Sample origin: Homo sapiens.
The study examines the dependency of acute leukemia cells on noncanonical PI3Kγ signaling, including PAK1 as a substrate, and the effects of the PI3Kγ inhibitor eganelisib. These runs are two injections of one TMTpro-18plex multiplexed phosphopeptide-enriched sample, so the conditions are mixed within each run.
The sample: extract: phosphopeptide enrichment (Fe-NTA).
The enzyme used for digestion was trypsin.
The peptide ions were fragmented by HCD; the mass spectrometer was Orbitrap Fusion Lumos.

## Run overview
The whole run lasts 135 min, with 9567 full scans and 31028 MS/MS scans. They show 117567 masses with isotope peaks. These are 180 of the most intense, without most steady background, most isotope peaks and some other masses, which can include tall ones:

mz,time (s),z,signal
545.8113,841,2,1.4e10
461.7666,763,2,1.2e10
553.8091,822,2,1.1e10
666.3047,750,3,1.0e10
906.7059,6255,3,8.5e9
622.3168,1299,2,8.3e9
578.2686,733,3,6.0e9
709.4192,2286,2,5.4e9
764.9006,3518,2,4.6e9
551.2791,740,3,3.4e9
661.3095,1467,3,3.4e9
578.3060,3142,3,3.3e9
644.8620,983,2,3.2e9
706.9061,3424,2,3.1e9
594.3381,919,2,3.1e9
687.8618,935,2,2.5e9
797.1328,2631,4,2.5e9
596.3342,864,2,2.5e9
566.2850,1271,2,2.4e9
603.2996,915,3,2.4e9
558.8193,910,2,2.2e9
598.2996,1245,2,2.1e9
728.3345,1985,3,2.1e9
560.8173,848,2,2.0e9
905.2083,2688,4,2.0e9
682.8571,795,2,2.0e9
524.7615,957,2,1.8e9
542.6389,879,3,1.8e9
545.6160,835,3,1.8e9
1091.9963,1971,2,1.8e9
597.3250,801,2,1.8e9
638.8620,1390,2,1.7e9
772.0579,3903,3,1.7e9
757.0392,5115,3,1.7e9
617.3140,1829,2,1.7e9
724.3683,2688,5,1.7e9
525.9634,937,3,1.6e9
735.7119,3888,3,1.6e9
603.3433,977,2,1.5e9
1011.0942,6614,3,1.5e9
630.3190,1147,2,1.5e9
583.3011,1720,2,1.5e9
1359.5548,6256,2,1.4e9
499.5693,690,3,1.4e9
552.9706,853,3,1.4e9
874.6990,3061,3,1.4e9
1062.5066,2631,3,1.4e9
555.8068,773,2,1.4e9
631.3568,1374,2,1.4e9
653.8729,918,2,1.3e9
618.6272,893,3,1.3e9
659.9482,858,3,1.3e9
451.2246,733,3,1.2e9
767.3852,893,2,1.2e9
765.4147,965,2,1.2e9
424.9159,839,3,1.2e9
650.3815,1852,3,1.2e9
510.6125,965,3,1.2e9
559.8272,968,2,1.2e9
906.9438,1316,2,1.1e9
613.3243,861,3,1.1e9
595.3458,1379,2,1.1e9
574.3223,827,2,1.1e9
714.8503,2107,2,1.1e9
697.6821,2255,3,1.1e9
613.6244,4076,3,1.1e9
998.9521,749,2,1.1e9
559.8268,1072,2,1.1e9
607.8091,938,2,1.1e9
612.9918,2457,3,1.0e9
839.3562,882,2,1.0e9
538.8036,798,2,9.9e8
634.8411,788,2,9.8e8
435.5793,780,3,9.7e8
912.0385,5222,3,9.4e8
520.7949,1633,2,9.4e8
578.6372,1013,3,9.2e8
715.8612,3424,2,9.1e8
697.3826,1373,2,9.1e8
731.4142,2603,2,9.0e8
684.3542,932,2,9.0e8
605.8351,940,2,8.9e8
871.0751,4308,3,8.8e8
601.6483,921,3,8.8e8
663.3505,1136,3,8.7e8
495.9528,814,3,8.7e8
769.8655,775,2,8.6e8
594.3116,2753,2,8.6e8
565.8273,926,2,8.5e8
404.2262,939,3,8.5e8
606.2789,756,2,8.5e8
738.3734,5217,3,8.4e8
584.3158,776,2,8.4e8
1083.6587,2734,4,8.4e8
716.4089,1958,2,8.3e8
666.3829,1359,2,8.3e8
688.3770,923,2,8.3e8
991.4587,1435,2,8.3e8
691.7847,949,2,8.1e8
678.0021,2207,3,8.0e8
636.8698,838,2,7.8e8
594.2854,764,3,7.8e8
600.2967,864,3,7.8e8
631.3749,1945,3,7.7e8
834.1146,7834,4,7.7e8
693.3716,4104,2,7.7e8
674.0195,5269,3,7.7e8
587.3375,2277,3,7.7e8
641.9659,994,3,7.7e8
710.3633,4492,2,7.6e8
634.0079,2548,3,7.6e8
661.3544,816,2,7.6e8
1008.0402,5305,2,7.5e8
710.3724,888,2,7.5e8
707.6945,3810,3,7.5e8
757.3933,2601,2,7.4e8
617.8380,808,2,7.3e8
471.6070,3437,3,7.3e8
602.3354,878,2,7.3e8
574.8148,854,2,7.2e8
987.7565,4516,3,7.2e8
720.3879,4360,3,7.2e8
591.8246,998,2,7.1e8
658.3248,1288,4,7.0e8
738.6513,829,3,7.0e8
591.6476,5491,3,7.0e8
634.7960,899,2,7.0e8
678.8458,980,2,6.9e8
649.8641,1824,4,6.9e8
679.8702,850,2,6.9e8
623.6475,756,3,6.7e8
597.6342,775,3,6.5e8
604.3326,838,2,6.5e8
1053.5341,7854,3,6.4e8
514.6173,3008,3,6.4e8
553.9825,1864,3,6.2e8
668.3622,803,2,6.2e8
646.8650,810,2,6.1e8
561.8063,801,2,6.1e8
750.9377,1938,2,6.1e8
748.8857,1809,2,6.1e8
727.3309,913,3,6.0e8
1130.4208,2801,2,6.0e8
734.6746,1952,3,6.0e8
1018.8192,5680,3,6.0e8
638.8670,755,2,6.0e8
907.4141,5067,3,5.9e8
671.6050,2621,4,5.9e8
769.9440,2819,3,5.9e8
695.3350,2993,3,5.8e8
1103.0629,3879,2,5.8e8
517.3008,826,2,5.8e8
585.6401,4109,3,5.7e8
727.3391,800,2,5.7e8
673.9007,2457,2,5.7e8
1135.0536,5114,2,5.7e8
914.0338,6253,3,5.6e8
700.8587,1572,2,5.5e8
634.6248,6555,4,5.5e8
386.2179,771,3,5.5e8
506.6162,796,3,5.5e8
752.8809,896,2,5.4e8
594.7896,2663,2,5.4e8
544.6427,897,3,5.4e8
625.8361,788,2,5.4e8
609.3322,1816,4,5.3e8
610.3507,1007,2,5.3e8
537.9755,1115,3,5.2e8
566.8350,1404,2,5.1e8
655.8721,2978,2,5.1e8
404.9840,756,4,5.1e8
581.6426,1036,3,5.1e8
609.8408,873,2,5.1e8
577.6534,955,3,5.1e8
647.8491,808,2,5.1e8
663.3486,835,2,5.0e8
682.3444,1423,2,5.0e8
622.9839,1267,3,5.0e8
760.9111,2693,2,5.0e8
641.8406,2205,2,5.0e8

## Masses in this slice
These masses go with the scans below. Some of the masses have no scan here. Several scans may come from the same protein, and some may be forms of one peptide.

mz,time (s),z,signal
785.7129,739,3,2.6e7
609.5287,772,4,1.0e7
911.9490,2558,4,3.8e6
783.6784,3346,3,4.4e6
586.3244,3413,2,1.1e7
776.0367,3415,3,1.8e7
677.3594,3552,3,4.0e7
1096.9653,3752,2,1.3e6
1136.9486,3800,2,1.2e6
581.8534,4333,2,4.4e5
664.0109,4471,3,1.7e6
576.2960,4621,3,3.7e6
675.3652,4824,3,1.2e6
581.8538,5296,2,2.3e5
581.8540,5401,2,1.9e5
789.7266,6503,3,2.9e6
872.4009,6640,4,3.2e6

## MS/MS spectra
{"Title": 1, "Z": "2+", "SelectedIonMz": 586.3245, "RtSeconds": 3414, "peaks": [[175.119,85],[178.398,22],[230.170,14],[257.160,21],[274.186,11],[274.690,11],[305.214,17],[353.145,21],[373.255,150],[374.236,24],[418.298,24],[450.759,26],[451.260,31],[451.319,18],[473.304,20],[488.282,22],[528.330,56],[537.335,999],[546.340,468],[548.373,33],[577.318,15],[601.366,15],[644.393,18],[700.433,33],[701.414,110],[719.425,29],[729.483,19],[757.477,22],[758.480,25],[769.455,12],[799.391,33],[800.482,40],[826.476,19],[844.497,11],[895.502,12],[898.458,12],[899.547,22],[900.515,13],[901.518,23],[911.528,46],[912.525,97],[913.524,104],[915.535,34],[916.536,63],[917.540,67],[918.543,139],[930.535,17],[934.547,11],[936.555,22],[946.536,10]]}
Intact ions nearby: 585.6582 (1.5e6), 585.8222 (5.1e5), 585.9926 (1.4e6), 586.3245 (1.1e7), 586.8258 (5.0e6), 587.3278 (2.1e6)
Peak identities: y1 +R 175.119, y2 +V 274.186, y3 +V 373.255, y4 +D 488.282, y5 +L 601.366, y6 +V 700.433, b4 799.391, b5 +V 898.458, y2-NH3 257.160, b2-H3PO4 473.304, b4-H3PO4 701.414, b5-H3PO4 800.482, b6-H3PO4 899.547, precursor-H3PO4 2+ 537.335, precursor-H2O 2+ 577.318, intact tag 305.214
Proposed sequence: [TMTpro]-S[Phospho]VLDVVR
Match confidence: firm
Protein: Tubulin beta chain (TUBB, P07437) (or a close relative)

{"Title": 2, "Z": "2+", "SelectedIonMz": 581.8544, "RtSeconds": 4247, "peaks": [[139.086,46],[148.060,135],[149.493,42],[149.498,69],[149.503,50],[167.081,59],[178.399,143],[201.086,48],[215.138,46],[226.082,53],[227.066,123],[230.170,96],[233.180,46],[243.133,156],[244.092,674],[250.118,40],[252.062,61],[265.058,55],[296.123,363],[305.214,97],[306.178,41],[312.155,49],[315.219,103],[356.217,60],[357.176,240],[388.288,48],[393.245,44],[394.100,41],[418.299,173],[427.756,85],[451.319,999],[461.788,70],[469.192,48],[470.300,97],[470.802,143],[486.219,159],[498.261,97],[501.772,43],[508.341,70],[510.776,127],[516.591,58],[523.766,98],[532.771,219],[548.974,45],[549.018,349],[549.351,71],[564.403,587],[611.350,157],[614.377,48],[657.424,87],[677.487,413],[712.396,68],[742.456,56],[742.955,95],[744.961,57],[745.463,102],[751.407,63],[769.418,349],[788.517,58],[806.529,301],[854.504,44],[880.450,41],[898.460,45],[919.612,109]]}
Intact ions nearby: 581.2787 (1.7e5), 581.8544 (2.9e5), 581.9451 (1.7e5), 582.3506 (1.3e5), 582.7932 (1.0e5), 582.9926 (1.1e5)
Peak identities: y1 +K[TMTpro] 451.319, y2 +L 564.403, y3 +L 677.487, b5 486.219, a2 201.086, intact tag 305.214
Proposed sequence: [Acetyl]-ADSGLLLK[TMTpro]
Match confidence: tentative
Protein: Polynucleotide 5'-hydroxyl-kinase NOL9 (NOL9, Q5SY16), if the peptide is right

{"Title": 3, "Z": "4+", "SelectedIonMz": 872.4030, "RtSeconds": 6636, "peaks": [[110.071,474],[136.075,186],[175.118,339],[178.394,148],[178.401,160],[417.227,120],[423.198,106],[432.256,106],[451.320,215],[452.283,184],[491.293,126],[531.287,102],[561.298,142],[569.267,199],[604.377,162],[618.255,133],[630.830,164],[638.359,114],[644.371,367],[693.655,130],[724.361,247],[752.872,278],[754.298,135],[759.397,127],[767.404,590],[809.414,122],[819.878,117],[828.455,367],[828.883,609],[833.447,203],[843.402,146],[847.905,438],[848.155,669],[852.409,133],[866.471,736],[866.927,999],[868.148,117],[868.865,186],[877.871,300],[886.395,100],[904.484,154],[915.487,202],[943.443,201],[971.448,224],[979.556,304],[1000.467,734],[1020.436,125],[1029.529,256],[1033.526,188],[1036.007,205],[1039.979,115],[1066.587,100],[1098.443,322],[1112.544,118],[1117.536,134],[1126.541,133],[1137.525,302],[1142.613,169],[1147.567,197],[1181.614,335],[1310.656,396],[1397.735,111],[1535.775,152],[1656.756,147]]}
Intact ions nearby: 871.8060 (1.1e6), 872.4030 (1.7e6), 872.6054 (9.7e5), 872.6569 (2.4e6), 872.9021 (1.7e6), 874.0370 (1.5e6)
Peak identities: y1 +R 175.118, y4 +QLD 531.287, y5 +L 644.371, y6 +D 759.397, y9 +GDS[Phospho] 1098.443, y10 2+ +H 618.255, y15 2+ 877.871, y18 2+ +GID 1020.436, b1 +[TMTpro]-F 452.283, b2 +W 638.359, b3 +E 767.404, b4 +V 866.471, b5 +I 979.556, b6 +S 1066.587, b7 +D 1181.614, b8 +E 1310.656, b9 2+ +H 724.361, b10 2+ +G 752.872, b11 2+ +I 809.414, b12 2+ +D 866.927, b17 2+ 1126.541, y8-H3PO4 943.443, y9-H3PO4 1000.467, y10-H3PO4 1137.525, y10-H3PO4 2+ 569.267, y15-H3PO4 2+ 828.883, y15-H2O 2+ 868.865, y16-H3PO4 2+ 886.395, y18-H3PO4 2+ 971.448, y19-H3PO4 2+ 1039.979, b16-H2O 2+ 1036.007, b17-H2O 2+ 1117.536, precursor-H3PO4 4+ 847.905, precursor-NH3 4+ 868.148, internal HGID 423.198, Imm-H 110.071, Imm-Y 136.075, precursor-H3PO4 4+ isotope 848.155
Proposed sequence: [TMTpro]-FWEVISDEHGIDPTGTYHGDS[Phospho]DLQLDR
Match confidence: firm
Protein: Tubulin beta chain (TUBB, P07437)

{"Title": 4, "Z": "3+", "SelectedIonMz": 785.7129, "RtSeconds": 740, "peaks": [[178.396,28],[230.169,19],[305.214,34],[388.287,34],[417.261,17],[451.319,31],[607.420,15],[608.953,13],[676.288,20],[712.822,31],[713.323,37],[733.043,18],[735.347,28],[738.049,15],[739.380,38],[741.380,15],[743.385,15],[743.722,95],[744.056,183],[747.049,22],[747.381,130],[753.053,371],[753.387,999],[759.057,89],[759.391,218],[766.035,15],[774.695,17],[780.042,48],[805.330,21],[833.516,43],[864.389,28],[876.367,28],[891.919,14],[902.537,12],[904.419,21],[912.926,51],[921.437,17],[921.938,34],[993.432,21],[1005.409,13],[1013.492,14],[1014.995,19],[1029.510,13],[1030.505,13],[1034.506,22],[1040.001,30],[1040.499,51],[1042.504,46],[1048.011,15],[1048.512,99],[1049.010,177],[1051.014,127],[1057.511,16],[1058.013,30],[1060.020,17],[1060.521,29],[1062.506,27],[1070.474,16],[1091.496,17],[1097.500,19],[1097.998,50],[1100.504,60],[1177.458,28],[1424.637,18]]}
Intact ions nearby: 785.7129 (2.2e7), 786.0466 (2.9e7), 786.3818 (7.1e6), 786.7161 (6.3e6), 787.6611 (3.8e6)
Peak identities: y1 +K[TMTpro] 451.319, y2 +R 607.420, y4 +PE 833.516, y4 2+ 417.261, b8 1070.474, y5-H3PO4 902.537, b11-H3PO4 1424.637, b11-H3PO4 2+ 712.822, precursor-H3PO4 3+ 753.053, precursor-NH3 3+ 780.042, intact tag 305.214, b11-H3PO4 2+ isotope 713.323
Proposed sequence: [TMTpro]-TSC[Carbamidomethyl]SGSGERES[Phospho]PERK[TMTpro]
Match confidence: good
Protein: tRNA endonuclease ANKZF1 (ANKZF1, Q9H8Y5)

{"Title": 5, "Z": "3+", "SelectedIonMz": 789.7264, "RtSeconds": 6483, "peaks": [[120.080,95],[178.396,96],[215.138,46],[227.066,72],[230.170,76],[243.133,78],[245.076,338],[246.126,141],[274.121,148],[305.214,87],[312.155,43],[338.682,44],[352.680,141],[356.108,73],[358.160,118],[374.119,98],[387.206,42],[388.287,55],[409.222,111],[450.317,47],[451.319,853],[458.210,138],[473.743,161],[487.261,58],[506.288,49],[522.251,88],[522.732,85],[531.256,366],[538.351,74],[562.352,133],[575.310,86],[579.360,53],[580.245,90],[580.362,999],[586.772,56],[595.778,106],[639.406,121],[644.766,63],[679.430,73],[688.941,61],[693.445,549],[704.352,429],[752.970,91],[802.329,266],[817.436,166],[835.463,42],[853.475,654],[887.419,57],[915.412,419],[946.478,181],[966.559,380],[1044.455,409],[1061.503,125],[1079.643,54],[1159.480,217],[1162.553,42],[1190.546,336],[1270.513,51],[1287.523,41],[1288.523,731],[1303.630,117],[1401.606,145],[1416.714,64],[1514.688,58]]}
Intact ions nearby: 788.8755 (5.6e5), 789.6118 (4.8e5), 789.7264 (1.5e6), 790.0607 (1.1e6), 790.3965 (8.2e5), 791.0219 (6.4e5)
Peak identities: y1 +K[TMTpro] 451.319, y2 +E 580.362, y3 +L 693.445, y4 +C[Carbamidomethyl] 853.475, y5 +L 966.559, y6 +I 1079.643, b2 +[TMTpro]-SN 506.288, b4 +S[Phospho]E 802.329, b5 +L 915.412, b6 +E 1044.455, b7 +D 1159.480, b8 +E 1288.523, b9 +I 1401.606, b10 +L 1514.688, y2-H2O 562.352, y4-H2O 835.463, b3-H3PO4 575.310, b4-H3PO4 704.352, b5-H3PO4 817.436, b6-H3PO4 946.478, b7-H3PO4 1061.503, b8-H3PO4 1190.546, b8-H2O 1270.513, b9-H3PO4 1303.630, b10-H3PO4 1416.714, a5 887.419, internal EL-CO 215.138, internal ED-H2O 227.066, internal EL 243.133, internal ED 245.076, internal LC[Carbamidomethyl]-CO 246.126, internal LC[Carbamidomethyl] 274.121, internal EDE-H2O 356.108, internal LED 358.160, internal EDE 374.119, internal ILC[Carbamidomethyl] 387.206, intact tag 305.214
Proposed sequence: [TMTpro]-SNS[Phospho]ELEDEILC[Carbamidomethyl]LEK[TMTpro]
Match confidence: fair
Could also be: [TMTpro]-S[Phospho]NSELEDEILC[Carbamidomethyl]LEK[TMTpro] [speculative]
Protein: Melanoma inhibitory activity protein 2 (MIA2, Q96PC5) (or a close relative)

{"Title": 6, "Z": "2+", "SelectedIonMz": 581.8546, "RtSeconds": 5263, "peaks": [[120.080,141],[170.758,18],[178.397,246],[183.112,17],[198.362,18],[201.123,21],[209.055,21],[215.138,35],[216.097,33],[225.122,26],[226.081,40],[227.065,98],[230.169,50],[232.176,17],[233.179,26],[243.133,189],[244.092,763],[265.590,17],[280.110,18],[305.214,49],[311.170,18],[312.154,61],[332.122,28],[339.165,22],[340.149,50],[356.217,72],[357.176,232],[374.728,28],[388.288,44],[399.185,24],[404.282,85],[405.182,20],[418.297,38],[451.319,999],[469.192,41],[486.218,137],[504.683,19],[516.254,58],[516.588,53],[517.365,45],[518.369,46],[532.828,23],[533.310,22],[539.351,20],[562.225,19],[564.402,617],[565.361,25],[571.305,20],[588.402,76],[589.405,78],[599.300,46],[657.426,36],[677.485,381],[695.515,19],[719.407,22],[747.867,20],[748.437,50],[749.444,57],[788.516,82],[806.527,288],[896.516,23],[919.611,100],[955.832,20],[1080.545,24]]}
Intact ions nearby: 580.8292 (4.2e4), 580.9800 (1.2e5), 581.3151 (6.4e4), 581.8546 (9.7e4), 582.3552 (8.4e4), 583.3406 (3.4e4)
Peak identities: y1 +K[TMTpro] 451.319, y2 +L 564.402, y3 +L 677.485, b5 486.218, b6 +L 599.300, a6 571.305, intact tag 305.214
Proposed sequence: [Acetyl]-ADSGLLLK[TMTpro]
Match confidence: speculative
Protein: Polynucleotide 5'-hydroxyl-kinase NOL9 (NOL9, Q5SY16), if the peptide is right

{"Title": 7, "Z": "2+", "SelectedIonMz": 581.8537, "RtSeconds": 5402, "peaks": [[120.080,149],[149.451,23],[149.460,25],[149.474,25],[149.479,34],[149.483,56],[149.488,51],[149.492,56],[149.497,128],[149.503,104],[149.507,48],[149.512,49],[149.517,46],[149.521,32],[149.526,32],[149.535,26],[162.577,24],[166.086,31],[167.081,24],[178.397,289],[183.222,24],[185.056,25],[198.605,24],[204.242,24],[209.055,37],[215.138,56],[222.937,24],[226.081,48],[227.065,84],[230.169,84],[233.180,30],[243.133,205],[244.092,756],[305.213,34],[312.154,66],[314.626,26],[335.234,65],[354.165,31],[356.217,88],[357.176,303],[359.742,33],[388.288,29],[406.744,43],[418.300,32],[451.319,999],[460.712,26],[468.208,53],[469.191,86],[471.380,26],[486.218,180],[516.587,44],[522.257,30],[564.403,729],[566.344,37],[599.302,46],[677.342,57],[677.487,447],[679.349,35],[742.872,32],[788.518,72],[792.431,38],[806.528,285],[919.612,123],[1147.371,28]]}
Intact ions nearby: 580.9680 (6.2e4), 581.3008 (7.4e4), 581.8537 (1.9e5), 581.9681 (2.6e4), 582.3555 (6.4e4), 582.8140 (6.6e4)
Peak identities: y1 +K[TMTpro] 451.319, y2 +L 564.403, y3 +L 677.487, b5 486.218, b6 +L 599.302, b5-H2O 468.208, intact tag 305.213
Proposed sequence: [Acetyl]-ADSGLLLK[TMTpro]
Match confidence: speculative
Protein: Polynucleotide 5'-hydroxyl-kinase NOL9 (NOL9, Q5SY16), if the peptide is right

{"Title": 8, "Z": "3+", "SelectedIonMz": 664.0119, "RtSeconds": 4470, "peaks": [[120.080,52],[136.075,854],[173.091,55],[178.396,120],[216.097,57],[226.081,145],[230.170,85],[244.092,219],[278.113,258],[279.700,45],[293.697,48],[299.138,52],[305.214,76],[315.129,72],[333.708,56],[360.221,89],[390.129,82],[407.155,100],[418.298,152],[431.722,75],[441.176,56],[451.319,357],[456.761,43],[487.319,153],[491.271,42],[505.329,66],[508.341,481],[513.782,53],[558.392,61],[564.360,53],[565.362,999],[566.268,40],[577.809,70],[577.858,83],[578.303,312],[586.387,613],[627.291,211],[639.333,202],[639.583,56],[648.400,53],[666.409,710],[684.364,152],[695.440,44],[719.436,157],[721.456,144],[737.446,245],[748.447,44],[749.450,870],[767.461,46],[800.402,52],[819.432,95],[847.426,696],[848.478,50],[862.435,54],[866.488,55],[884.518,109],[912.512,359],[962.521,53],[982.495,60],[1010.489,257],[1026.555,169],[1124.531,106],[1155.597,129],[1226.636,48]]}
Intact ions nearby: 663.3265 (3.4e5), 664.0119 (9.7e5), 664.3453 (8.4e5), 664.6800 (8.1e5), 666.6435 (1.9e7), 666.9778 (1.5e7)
Peak identities: y1 +K[TMTpro] 451.319, y2 +G 508.341, y3 +G 565.362, y4 +T 666.409, y4 2+ 333.708, y5 +A 737.446, y6 +E 866.488, b1 +[TMTpro]-I 418.298, b3 +S[Phospho]V 684.364, b4 +Y 847.426, b5 +Y 1010.489, b6 +N 1124.531, y4-H2O 648.400, y5-H2O 719.436, y5-H2O 2+ 360.221, y6-H2O 848.478, y7-H2O 962.521, b2-H3PO4 487.319, b3-H3PO4 586.387, b4-H3PO4 749.450, b5-H3PO4 912.512, b6-H3PO4 1026.555, b7-H3PO4 1155.597, b8-H3PO4 1226.636, a4 819.432, a5 982.495, internal AT 173.091, internal TGG 216.097, internal NE-H2O 226.081, internal NE 244.092, internal YN 278.113, internal NEA 315.129, internal YNE 407.155, internal YYN 441.176, Imm-Y 136.075, intact tag 305.214
Proposed sequence: [TMTpro]-IS[Phospho]VYYNEATGGK[TMTpro]
Match confidence: firm
Protein: Tubulin beta chain (TUBB, P07437)

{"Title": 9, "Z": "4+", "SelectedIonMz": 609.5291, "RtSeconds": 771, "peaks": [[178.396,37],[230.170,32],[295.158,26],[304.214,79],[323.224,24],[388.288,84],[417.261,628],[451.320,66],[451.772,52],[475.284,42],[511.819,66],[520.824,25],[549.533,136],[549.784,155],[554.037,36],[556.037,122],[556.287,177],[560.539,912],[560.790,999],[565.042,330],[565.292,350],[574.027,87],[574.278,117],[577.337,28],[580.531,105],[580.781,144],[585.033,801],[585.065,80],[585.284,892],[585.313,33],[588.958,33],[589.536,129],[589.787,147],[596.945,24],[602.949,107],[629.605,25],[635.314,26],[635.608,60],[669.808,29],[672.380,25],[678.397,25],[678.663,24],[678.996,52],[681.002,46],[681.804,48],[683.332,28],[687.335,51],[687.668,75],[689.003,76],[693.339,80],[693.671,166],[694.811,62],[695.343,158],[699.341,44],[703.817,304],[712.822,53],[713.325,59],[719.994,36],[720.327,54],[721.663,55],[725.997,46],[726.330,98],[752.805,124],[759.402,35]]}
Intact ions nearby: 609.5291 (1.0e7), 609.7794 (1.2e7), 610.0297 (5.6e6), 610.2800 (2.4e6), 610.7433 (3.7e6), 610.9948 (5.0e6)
Peak identities: y1 +K[TMTpro] 451.320, y2 2+ +R 304.214, y4 2+ +PE 417.261, y6 2+ +ES[Phospho] 565.292, y5-H3PO4 2+ 451.772, y6-H2O 2+ 556.287, y8-NH3 2+ 699.341, y11-H3PO4 2+ 759.402, b2-H3PO4 475.284, b3-H3PO4 635.314, b11-H3PO4 2+ 752.805, precursor-H3PO4 4+ 585.033, precursor-H3PO4 4+ isotope 585.284
Proposed sequence: [TMTpro]-TS[Phospho]C[Carbamidomethyl]SGSGERES[Phospho]PERK[TMTpro]
Match confidence: tentative
Could also be: [TMTpro]-TSC[Carbamidomethyl]S[Phospho]GSGERES[Phospho]PERK[TMTpro] [speculative]; [TMTpro]-T[Phospho]SC[Carbamidomethyl]SGSGERES[Phospho]PERK[TMTpro] [speculative]
Protein: tRNA endonuclease ANKZF1 (ANKZF1, Q9H8Y5)

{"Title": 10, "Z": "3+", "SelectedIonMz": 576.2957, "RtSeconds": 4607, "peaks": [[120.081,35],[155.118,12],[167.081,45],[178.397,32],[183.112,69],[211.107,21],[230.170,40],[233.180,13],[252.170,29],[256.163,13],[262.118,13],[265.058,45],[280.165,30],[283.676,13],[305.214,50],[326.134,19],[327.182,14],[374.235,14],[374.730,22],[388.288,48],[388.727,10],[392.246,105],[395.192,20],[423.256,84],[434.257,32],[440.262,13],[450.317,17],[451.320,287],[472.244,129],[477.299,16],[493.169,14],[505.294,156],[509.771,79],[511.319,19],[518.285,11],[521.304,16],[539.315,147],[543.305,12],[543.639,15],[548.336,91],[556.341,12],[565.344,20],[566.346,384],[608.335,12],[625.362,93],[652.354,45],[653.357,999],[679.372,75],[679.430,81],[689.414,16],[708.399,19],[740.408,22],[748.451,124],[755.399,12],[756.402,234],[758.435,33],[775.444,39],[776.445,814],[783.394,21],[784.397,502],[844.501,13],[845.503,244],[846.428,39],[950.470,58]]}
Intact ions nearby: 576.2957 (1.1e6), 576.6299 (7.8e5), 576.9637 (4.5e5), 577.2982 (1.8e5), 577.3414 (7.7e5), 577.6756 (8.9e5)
Peak identities: y1 +K[TMTpro] 451.320, y2 +D 566.346, y2 2+ 283.676, y3 +L 679.430, y4 +S[Phospho] 846.428, y5 2+ +P 472.244, b1 +[TMTpro]-S 392.246, b2 +F 539.315, b3 +N 653.357, b4 +M 784.397, y2-H2O 548.336, y4-H3PO4 748.451, y4-H3PO4 2+ 374.730, y5-H3PO4 845.503, y5-H3PO4 2+ 423.256, b2-H2O 521.304, b6-H3PO4 950.470, a2 511.319, a3 625.362, a4 756.402, precursor-H3PO4 3+ 543.639, internal FN 262.118, internal PS[Phospho] 265.058, internal PS[Phospho]LD 493.169, Imm-F 120.081, intact tag 305.214
Proposed sequence: [TMTpro]-SFNMPS[Phospho]LDK[TMTpro]
Match confidence: firm
Protein: Melanoma inhibitory activity protein 2 (MIA2, Q96PC5) (or a close relative)

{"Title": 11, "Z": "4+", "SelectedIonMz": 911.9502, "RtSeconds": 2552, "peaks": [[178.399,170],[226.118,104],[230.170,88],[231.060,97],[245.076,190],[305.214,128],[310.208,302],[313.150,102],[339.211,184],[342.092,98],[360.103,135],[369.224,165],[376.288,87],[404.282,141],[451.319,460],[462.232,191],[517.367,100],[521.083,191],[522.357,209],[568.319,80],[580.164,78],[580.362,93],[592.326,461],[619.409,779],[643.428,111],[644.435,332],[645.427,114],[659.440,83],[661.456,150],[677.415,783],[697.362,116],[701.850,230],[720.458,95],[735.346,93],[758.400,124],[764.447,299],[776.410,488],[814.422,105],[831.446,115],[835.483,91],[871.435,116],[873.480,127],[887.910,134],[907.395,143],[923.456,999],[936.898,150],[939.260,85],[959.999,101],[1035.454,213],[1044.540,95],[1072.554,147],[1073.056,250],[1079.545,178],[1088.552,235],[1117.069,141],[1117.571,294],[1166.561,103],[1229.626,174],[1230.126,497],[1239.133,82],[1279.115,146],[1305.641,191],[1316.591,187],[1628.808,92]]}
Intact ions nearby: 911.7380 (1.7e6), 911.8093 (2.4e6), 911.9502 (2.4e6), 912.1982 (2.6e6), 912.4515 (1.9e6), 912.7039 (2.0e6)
Peak identities: y3 +PPR 369.224, y5 +AQ 568.319, y6 +E 697.362, y8 +PE 923.456, y8 2+ 462.232, y10 +GV 1079.545, y12 +PE 1305.641, y13 2+ +P 701.850, b3 +[TMTpro]-GTE 592.326, b5 +PS 776.410, b9 1088.552, y22-H3PO4 2+ 1117.069, y24-H3PO4 2+ 1229.626, b5-H2O 758.400, b17-H3PO4 2+ 959.999, b20-H3PO4 2+ 1072.554, internal PAG 226.118, internal QPS 313.150, intact tag 305.214, b20-H3PO4 2+ isotope 1073.056, y22-H3PO4 2+ isotope 1117.571, y24-H3PO4 2+ isotope 1230.126
Proposed sequence: [TMTpro]-GTEPSPGGTPQPSRPVS[Phospho]PAGPPEGVPEEAQPPR as its M+1 isotope
Match confidence: fair
Could also be: [TMTpro]-GTEPSPGGTPQPS[Phospho]RPVSPAGPPEGVPEEAQPPR as its M+1 isotope [speculative]
Protein: B-cell CLL/lymphoma 7 protein family member C (BCL7C, Q8WUZ0)

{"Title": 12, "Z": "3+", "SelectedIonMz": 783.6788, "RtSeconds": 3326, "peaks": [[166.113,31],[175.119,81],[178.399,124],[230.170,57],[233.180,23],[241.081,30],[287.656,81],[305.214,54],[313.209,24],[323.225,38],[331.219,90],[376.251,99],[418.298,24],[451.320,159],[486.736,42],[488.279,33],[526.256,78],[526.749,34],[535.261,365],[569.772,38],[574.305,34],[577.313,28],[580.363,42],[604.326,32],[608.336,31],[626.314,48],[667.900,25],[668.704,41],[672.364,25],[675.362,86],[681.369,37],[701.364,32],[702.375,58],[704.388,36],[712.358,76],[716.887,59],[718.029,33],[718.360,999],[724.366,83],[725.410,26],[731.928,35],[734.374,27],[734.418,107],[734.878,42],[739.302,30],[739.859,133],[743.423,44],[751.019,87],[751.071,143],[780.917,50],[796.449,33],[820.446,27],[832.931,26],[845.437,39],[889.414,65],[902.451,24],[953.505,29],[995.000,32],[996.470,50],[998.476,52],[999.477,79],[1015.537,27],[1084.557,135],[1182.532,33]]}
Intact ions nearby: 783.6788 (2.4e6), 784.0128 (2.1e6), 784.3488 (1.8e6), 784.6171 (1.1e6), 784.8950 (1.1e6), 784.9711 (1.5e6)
Peak identities: y1 +R 175.119, y2 +R 331.219, y2 2+ 166.113, y4 +QD 574.305, y4 2+ 287.656, y7 2+ +PWD 486.736, y8 2+ +P 535.261, b1 +[TMTpro]-A 376.251, b4 +PSD 675.362, y2-H2O 313.209, y8-H2O 2+ 526.256, y8-NH3 2+ 526.749, y9-H3PO4 2+ 569.772, y10-H3PO4 2+ 626.314, b7-H3PO4 902.451, b8-H3PO4 1015.537, b9-H3PO4 1182.532, precursor-H3PO4 3+ 751.019, internal PPWDQD 739.302, intact tag 305.214
Proposed sequence: [TMTpro]-APSDT[Phospho]GSLS[Phospho]PPWDQDRR
Match confidence: tentative
Could also be: [TMTpro]-APSDTGS[Phospho]LS[Phospho]PPWDQDRR [tentative]; [TMTpro]-APS[Phospho]DTGSLS[Phospho]PPWDQDRR [speculative]
Protein: Melanoma inhibitory activity protein 2 (MIA2, Q96PC5)

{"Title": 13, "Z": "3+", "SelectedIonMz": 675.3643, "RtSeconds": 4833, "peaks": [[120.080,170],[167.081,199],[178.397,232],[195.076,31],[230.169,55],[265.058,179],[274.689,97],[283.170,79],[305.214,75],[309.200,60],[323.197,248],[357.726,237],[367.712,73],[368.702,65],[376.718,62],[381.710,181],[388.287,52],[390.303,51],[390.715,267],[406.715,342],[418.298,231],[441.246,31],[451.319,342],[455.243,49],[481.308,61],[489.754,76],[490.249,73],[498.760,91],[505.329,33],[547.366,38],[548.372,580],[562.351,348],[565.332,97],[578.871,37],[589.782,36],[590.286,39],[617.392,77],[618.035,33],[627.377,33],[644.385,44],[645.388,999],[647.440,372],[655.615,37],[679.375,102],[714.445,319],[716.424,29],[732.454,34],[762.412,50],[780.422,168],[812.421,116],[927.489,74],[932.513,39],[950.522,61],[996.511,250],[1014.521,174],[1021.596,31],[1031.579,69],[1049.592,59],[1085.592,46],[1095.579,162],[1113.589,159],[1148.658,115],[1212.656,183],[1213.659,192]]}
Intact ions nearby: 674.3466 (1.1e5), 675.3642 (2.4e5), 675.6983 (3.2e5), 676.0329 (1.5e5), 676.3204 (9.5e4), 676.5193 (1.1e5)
Peak identities: y1 +K[TMTpro] 451.319, y2 +P 548.372, y2 2+ 274.689, y4 +PS[Phospho] 812.421, y4 2+ 406.715, b1 +[TMTpro]-I 418.298, b2 +M[Oxidation] 565.332, b3 +N 679.375, b4 +T 780.422, b5 +F 927.489, b6 +S 1014.521, b7 +V 1113.589, b8 +V 1212.656, y3-H3PO4 617.392, y3-H3PO4 2+ 309.200, y4-H3PO4 714.445, y4-H3PO4 2+ 357.726, b4-CH4SO 716.424, b4-H2O 762.412, b6-CH4SO 950.522, b6-H2O 996.511, b7-CH4SO 1049.592, b7-H2O 1095.579, b8-CH4SO 1148.658, a1 390.303, a7 1085.592, internal PS[Phospho] 265.058, Imm-F 120.080, intact tag 305.214, b8 isotope 1213.659
Proposed sequence: [TMTpro]-IM[Oxidation]NTFSVVPS[Phospho]PK[TMTpro]
Match confidence: firm
Protein: Tubulin beta chain (TUBB, P07437) (or a close relative)

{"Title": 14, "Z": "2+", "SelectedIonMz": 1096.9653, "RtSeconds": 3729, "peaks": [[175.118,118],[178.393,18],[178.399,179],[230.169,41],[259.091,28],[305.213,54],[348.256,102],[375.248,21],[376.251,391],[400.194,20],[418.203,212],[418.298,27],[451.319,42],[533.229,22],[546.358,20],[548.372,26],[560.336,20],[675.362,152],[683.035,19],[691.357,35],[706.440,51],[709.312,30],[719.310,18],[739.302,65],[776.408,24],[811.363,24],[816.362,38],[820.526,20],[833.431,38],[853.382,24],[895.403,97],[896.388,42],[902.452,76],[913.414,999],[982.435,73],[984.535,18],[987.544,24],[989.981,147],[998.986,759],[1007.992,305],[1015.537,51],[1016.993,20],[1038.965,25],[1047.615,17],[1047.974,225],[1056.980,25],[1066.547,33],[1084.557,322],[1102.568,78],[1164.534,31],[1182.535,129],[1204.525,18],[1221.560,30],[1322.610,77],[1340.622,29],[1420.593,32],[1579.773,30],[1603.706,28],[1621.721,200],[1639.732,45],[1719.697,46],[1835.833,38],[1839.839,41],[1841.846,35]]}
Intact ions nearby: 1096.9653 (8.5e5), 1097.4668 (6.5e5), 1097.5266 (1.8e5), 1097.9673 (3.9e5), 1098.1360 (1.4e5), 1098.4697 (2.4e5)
Peak identities: y1 +R 175.118, y3 +QD 418.203, y4 +D 533.229, y5 +W 719.310, y6 +P 816.362, y7 +P 913.414, b1 +[TMTpro]-A 376.251, b3 +PS 560.336, b4 +D 675.362, b5 +T 776.408, b6 +G 833.431, y3-H2O 400.194, y7-H2O 895.403, y7-NH3 896.388, y12-H3PO4 1420.593, y15-H3PO4 1719.697, b7-H3PO4 902.452, b8-H3PO4 1015.537, b9-H3PO4 1182.535, a1 348.256, precursor-H3PO4 2+ 1047.974, internal PPWDQD 739.302, intact tag 305.213
Proposed sequence: [TMTpro]-APSDTGS[Phospho]LS[Phospho]PPWDQDR
Match confidence: firm
Protein: Melanoma inhibitory activity protein 2 (MIA2, Q96PC5)

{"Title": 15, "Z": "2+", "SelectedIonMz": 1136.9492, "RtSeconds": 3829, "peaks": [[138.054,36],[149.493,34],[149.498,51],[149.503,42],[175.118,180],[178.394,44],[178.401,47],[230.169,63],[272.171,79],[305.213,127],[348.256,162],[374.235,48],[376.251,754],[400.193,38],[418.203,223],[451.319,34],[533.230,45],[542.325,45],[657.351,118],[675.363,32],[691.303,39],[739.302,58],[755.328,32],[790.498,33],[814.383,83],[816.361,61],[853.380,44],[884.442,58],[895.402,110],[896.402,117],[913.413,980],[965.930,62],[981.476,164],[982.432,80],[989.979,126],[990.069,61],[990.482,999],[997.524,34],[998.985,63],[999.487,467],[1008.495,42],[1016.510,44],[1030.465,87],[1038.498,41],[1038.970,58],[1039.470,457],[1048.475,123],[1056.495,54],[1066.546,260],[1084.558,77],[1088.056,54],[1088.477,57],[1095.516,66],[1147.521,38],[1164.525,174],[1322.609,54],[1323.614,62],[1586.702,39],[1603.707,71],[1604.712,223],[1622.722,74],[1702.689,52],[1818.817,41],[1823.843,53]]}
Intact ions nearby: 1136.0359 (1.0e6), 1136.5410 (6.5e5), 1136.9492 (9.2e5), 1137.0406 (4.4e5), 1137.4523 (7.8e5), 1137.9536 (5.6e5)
Against scan 14, the neutral mass is about 79.97 Da heavier. The peaks in common include that scan's b1, y1, y3, y4 and y6. Shifted by that mass: scan 14's b4 to 755.328.
Peak identities: y1 +R 175.118, y3 +QD 418.203, y4 +D 533.230, y6 +PW 816.361, b1 +[TMTpro]-A 376.251, b4 +PS[Phospho]D 755.328, y3-H2O 400.193, b3-H3PO4 542.325, b4-H3PO4 657.351, a1 348.256, internal PPWDQD 739.302, intact tag 305.213
Proposed sequence: [TMTpro]-APS[Phospho]DTGS[Phospho]LS[Phospho]PPWDQDR
Match confidence: fair
Could also be: [TMTpro]-APS[Phospho]DT[Phospho]GSLS[Phospho]PPWDQDR [speculative]; [TMTpro]-APSDT[Phospho]GS[Phospho]LS[Phospho]PPWDQDR [speculative]
Protein: Melanoma inhibitory activity protein 2 (MIA2, Q96PC5)

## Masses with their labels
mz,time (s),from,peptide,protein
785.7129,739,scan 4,[TMTpro]-TSC[Carbamidomethyl]SGSGERES[Phospho]PERK[TMTpro],ANKZF1
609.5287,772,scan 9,[TMTpro]-TS[Phospho]C[Carbamidomethyl]SGSGERES[Phospho]PERK[TMTpro] (site uncertain),ANKZF1
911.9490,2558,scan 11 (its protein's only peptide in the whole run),[TMTpro]-GTEPSPGGTPQPSRPVS[Phospho]PAGPPEGVPEEAQPPR as its M+1 isotope (site uncertain),BCL7C (rests on one peptide)
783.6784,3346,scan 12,[TMTpro]-APSDT[Phospho]GSLS[Phospho]PPWDQDRR (site uncertain),MIA2
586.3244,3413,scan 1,[TMTpro]-S[Phospho]VLDVVR,TUBB (or a close relative)
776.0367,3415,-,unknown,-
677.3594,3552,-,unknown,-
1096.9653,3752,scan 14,[TMTpro]-APSDTGS[Phospho]LS[Phospho]PPWDQDR,MIA2
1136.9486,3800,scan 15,[TMTpro]-APS[Phospho]DTGS[Phospho]LS[Phospho]PPWDQDR (site uncertain),MIA2
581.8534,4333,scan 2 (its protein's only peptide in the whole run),[Acetyl]-ADSGLLLK[TMTpro] (only a guess),"NOL9, if the peptide is right (rests on one peptide)"
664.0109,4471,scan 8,[TMTpro]-IS[Phospho]VYYNEATGGK[TMTpro],TUBB
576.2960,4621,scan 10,[TMTpro]-SFNMPS[Phospho]LDK[TMTpro],MIA2 (or a close relative)
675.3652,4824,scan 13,[TMTpro]-IM[Oxidation]NTFSVVPS[Phospho]PK[TMTpro],TUBB (or a close relative)
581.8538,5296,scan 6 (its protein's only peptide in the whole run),[Acetyl]-ADSGLLLK[TMTpro] (only a guess),"NOL9, if the peptide is right (rests on one peptide)"
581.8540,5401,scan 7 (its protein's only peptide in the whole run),[Acetyl]-ADSGLLLK[TMTpro] (only a guess),"NOL9, if the peptide is right (rests on one peptide)"
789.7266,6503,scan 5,[TMTpro]-SNS[Phospho]ELEDEILC[Carbamidomethyl]LEK[TMTpro] (site uncertain),MIA2 (or a close relative)
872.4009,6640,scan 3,[TMTpro]-FWEVISDEHGIDPTGTYHGDS[Phospho]DLQLDR,TUBB

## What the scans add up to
- Scans 1, 3, 8 and 13: 4 peptides of Tubulin beta chain (TUBB, P07437). These scans cover residues 20-58, 115-121 and 163-174 of its 444 residues. 2 of the peptides could also come from a close relative.
- Scans 5, 10, 12, 14 and 15: 4 peptides of Melanoma inhibitory activity protein 2 (MIA2, Q96PC5). These scans cover residues 745-758, 1196-1212 and 1250-1258 of its 1412 residues. 2 of the peptides could also come from a close relative.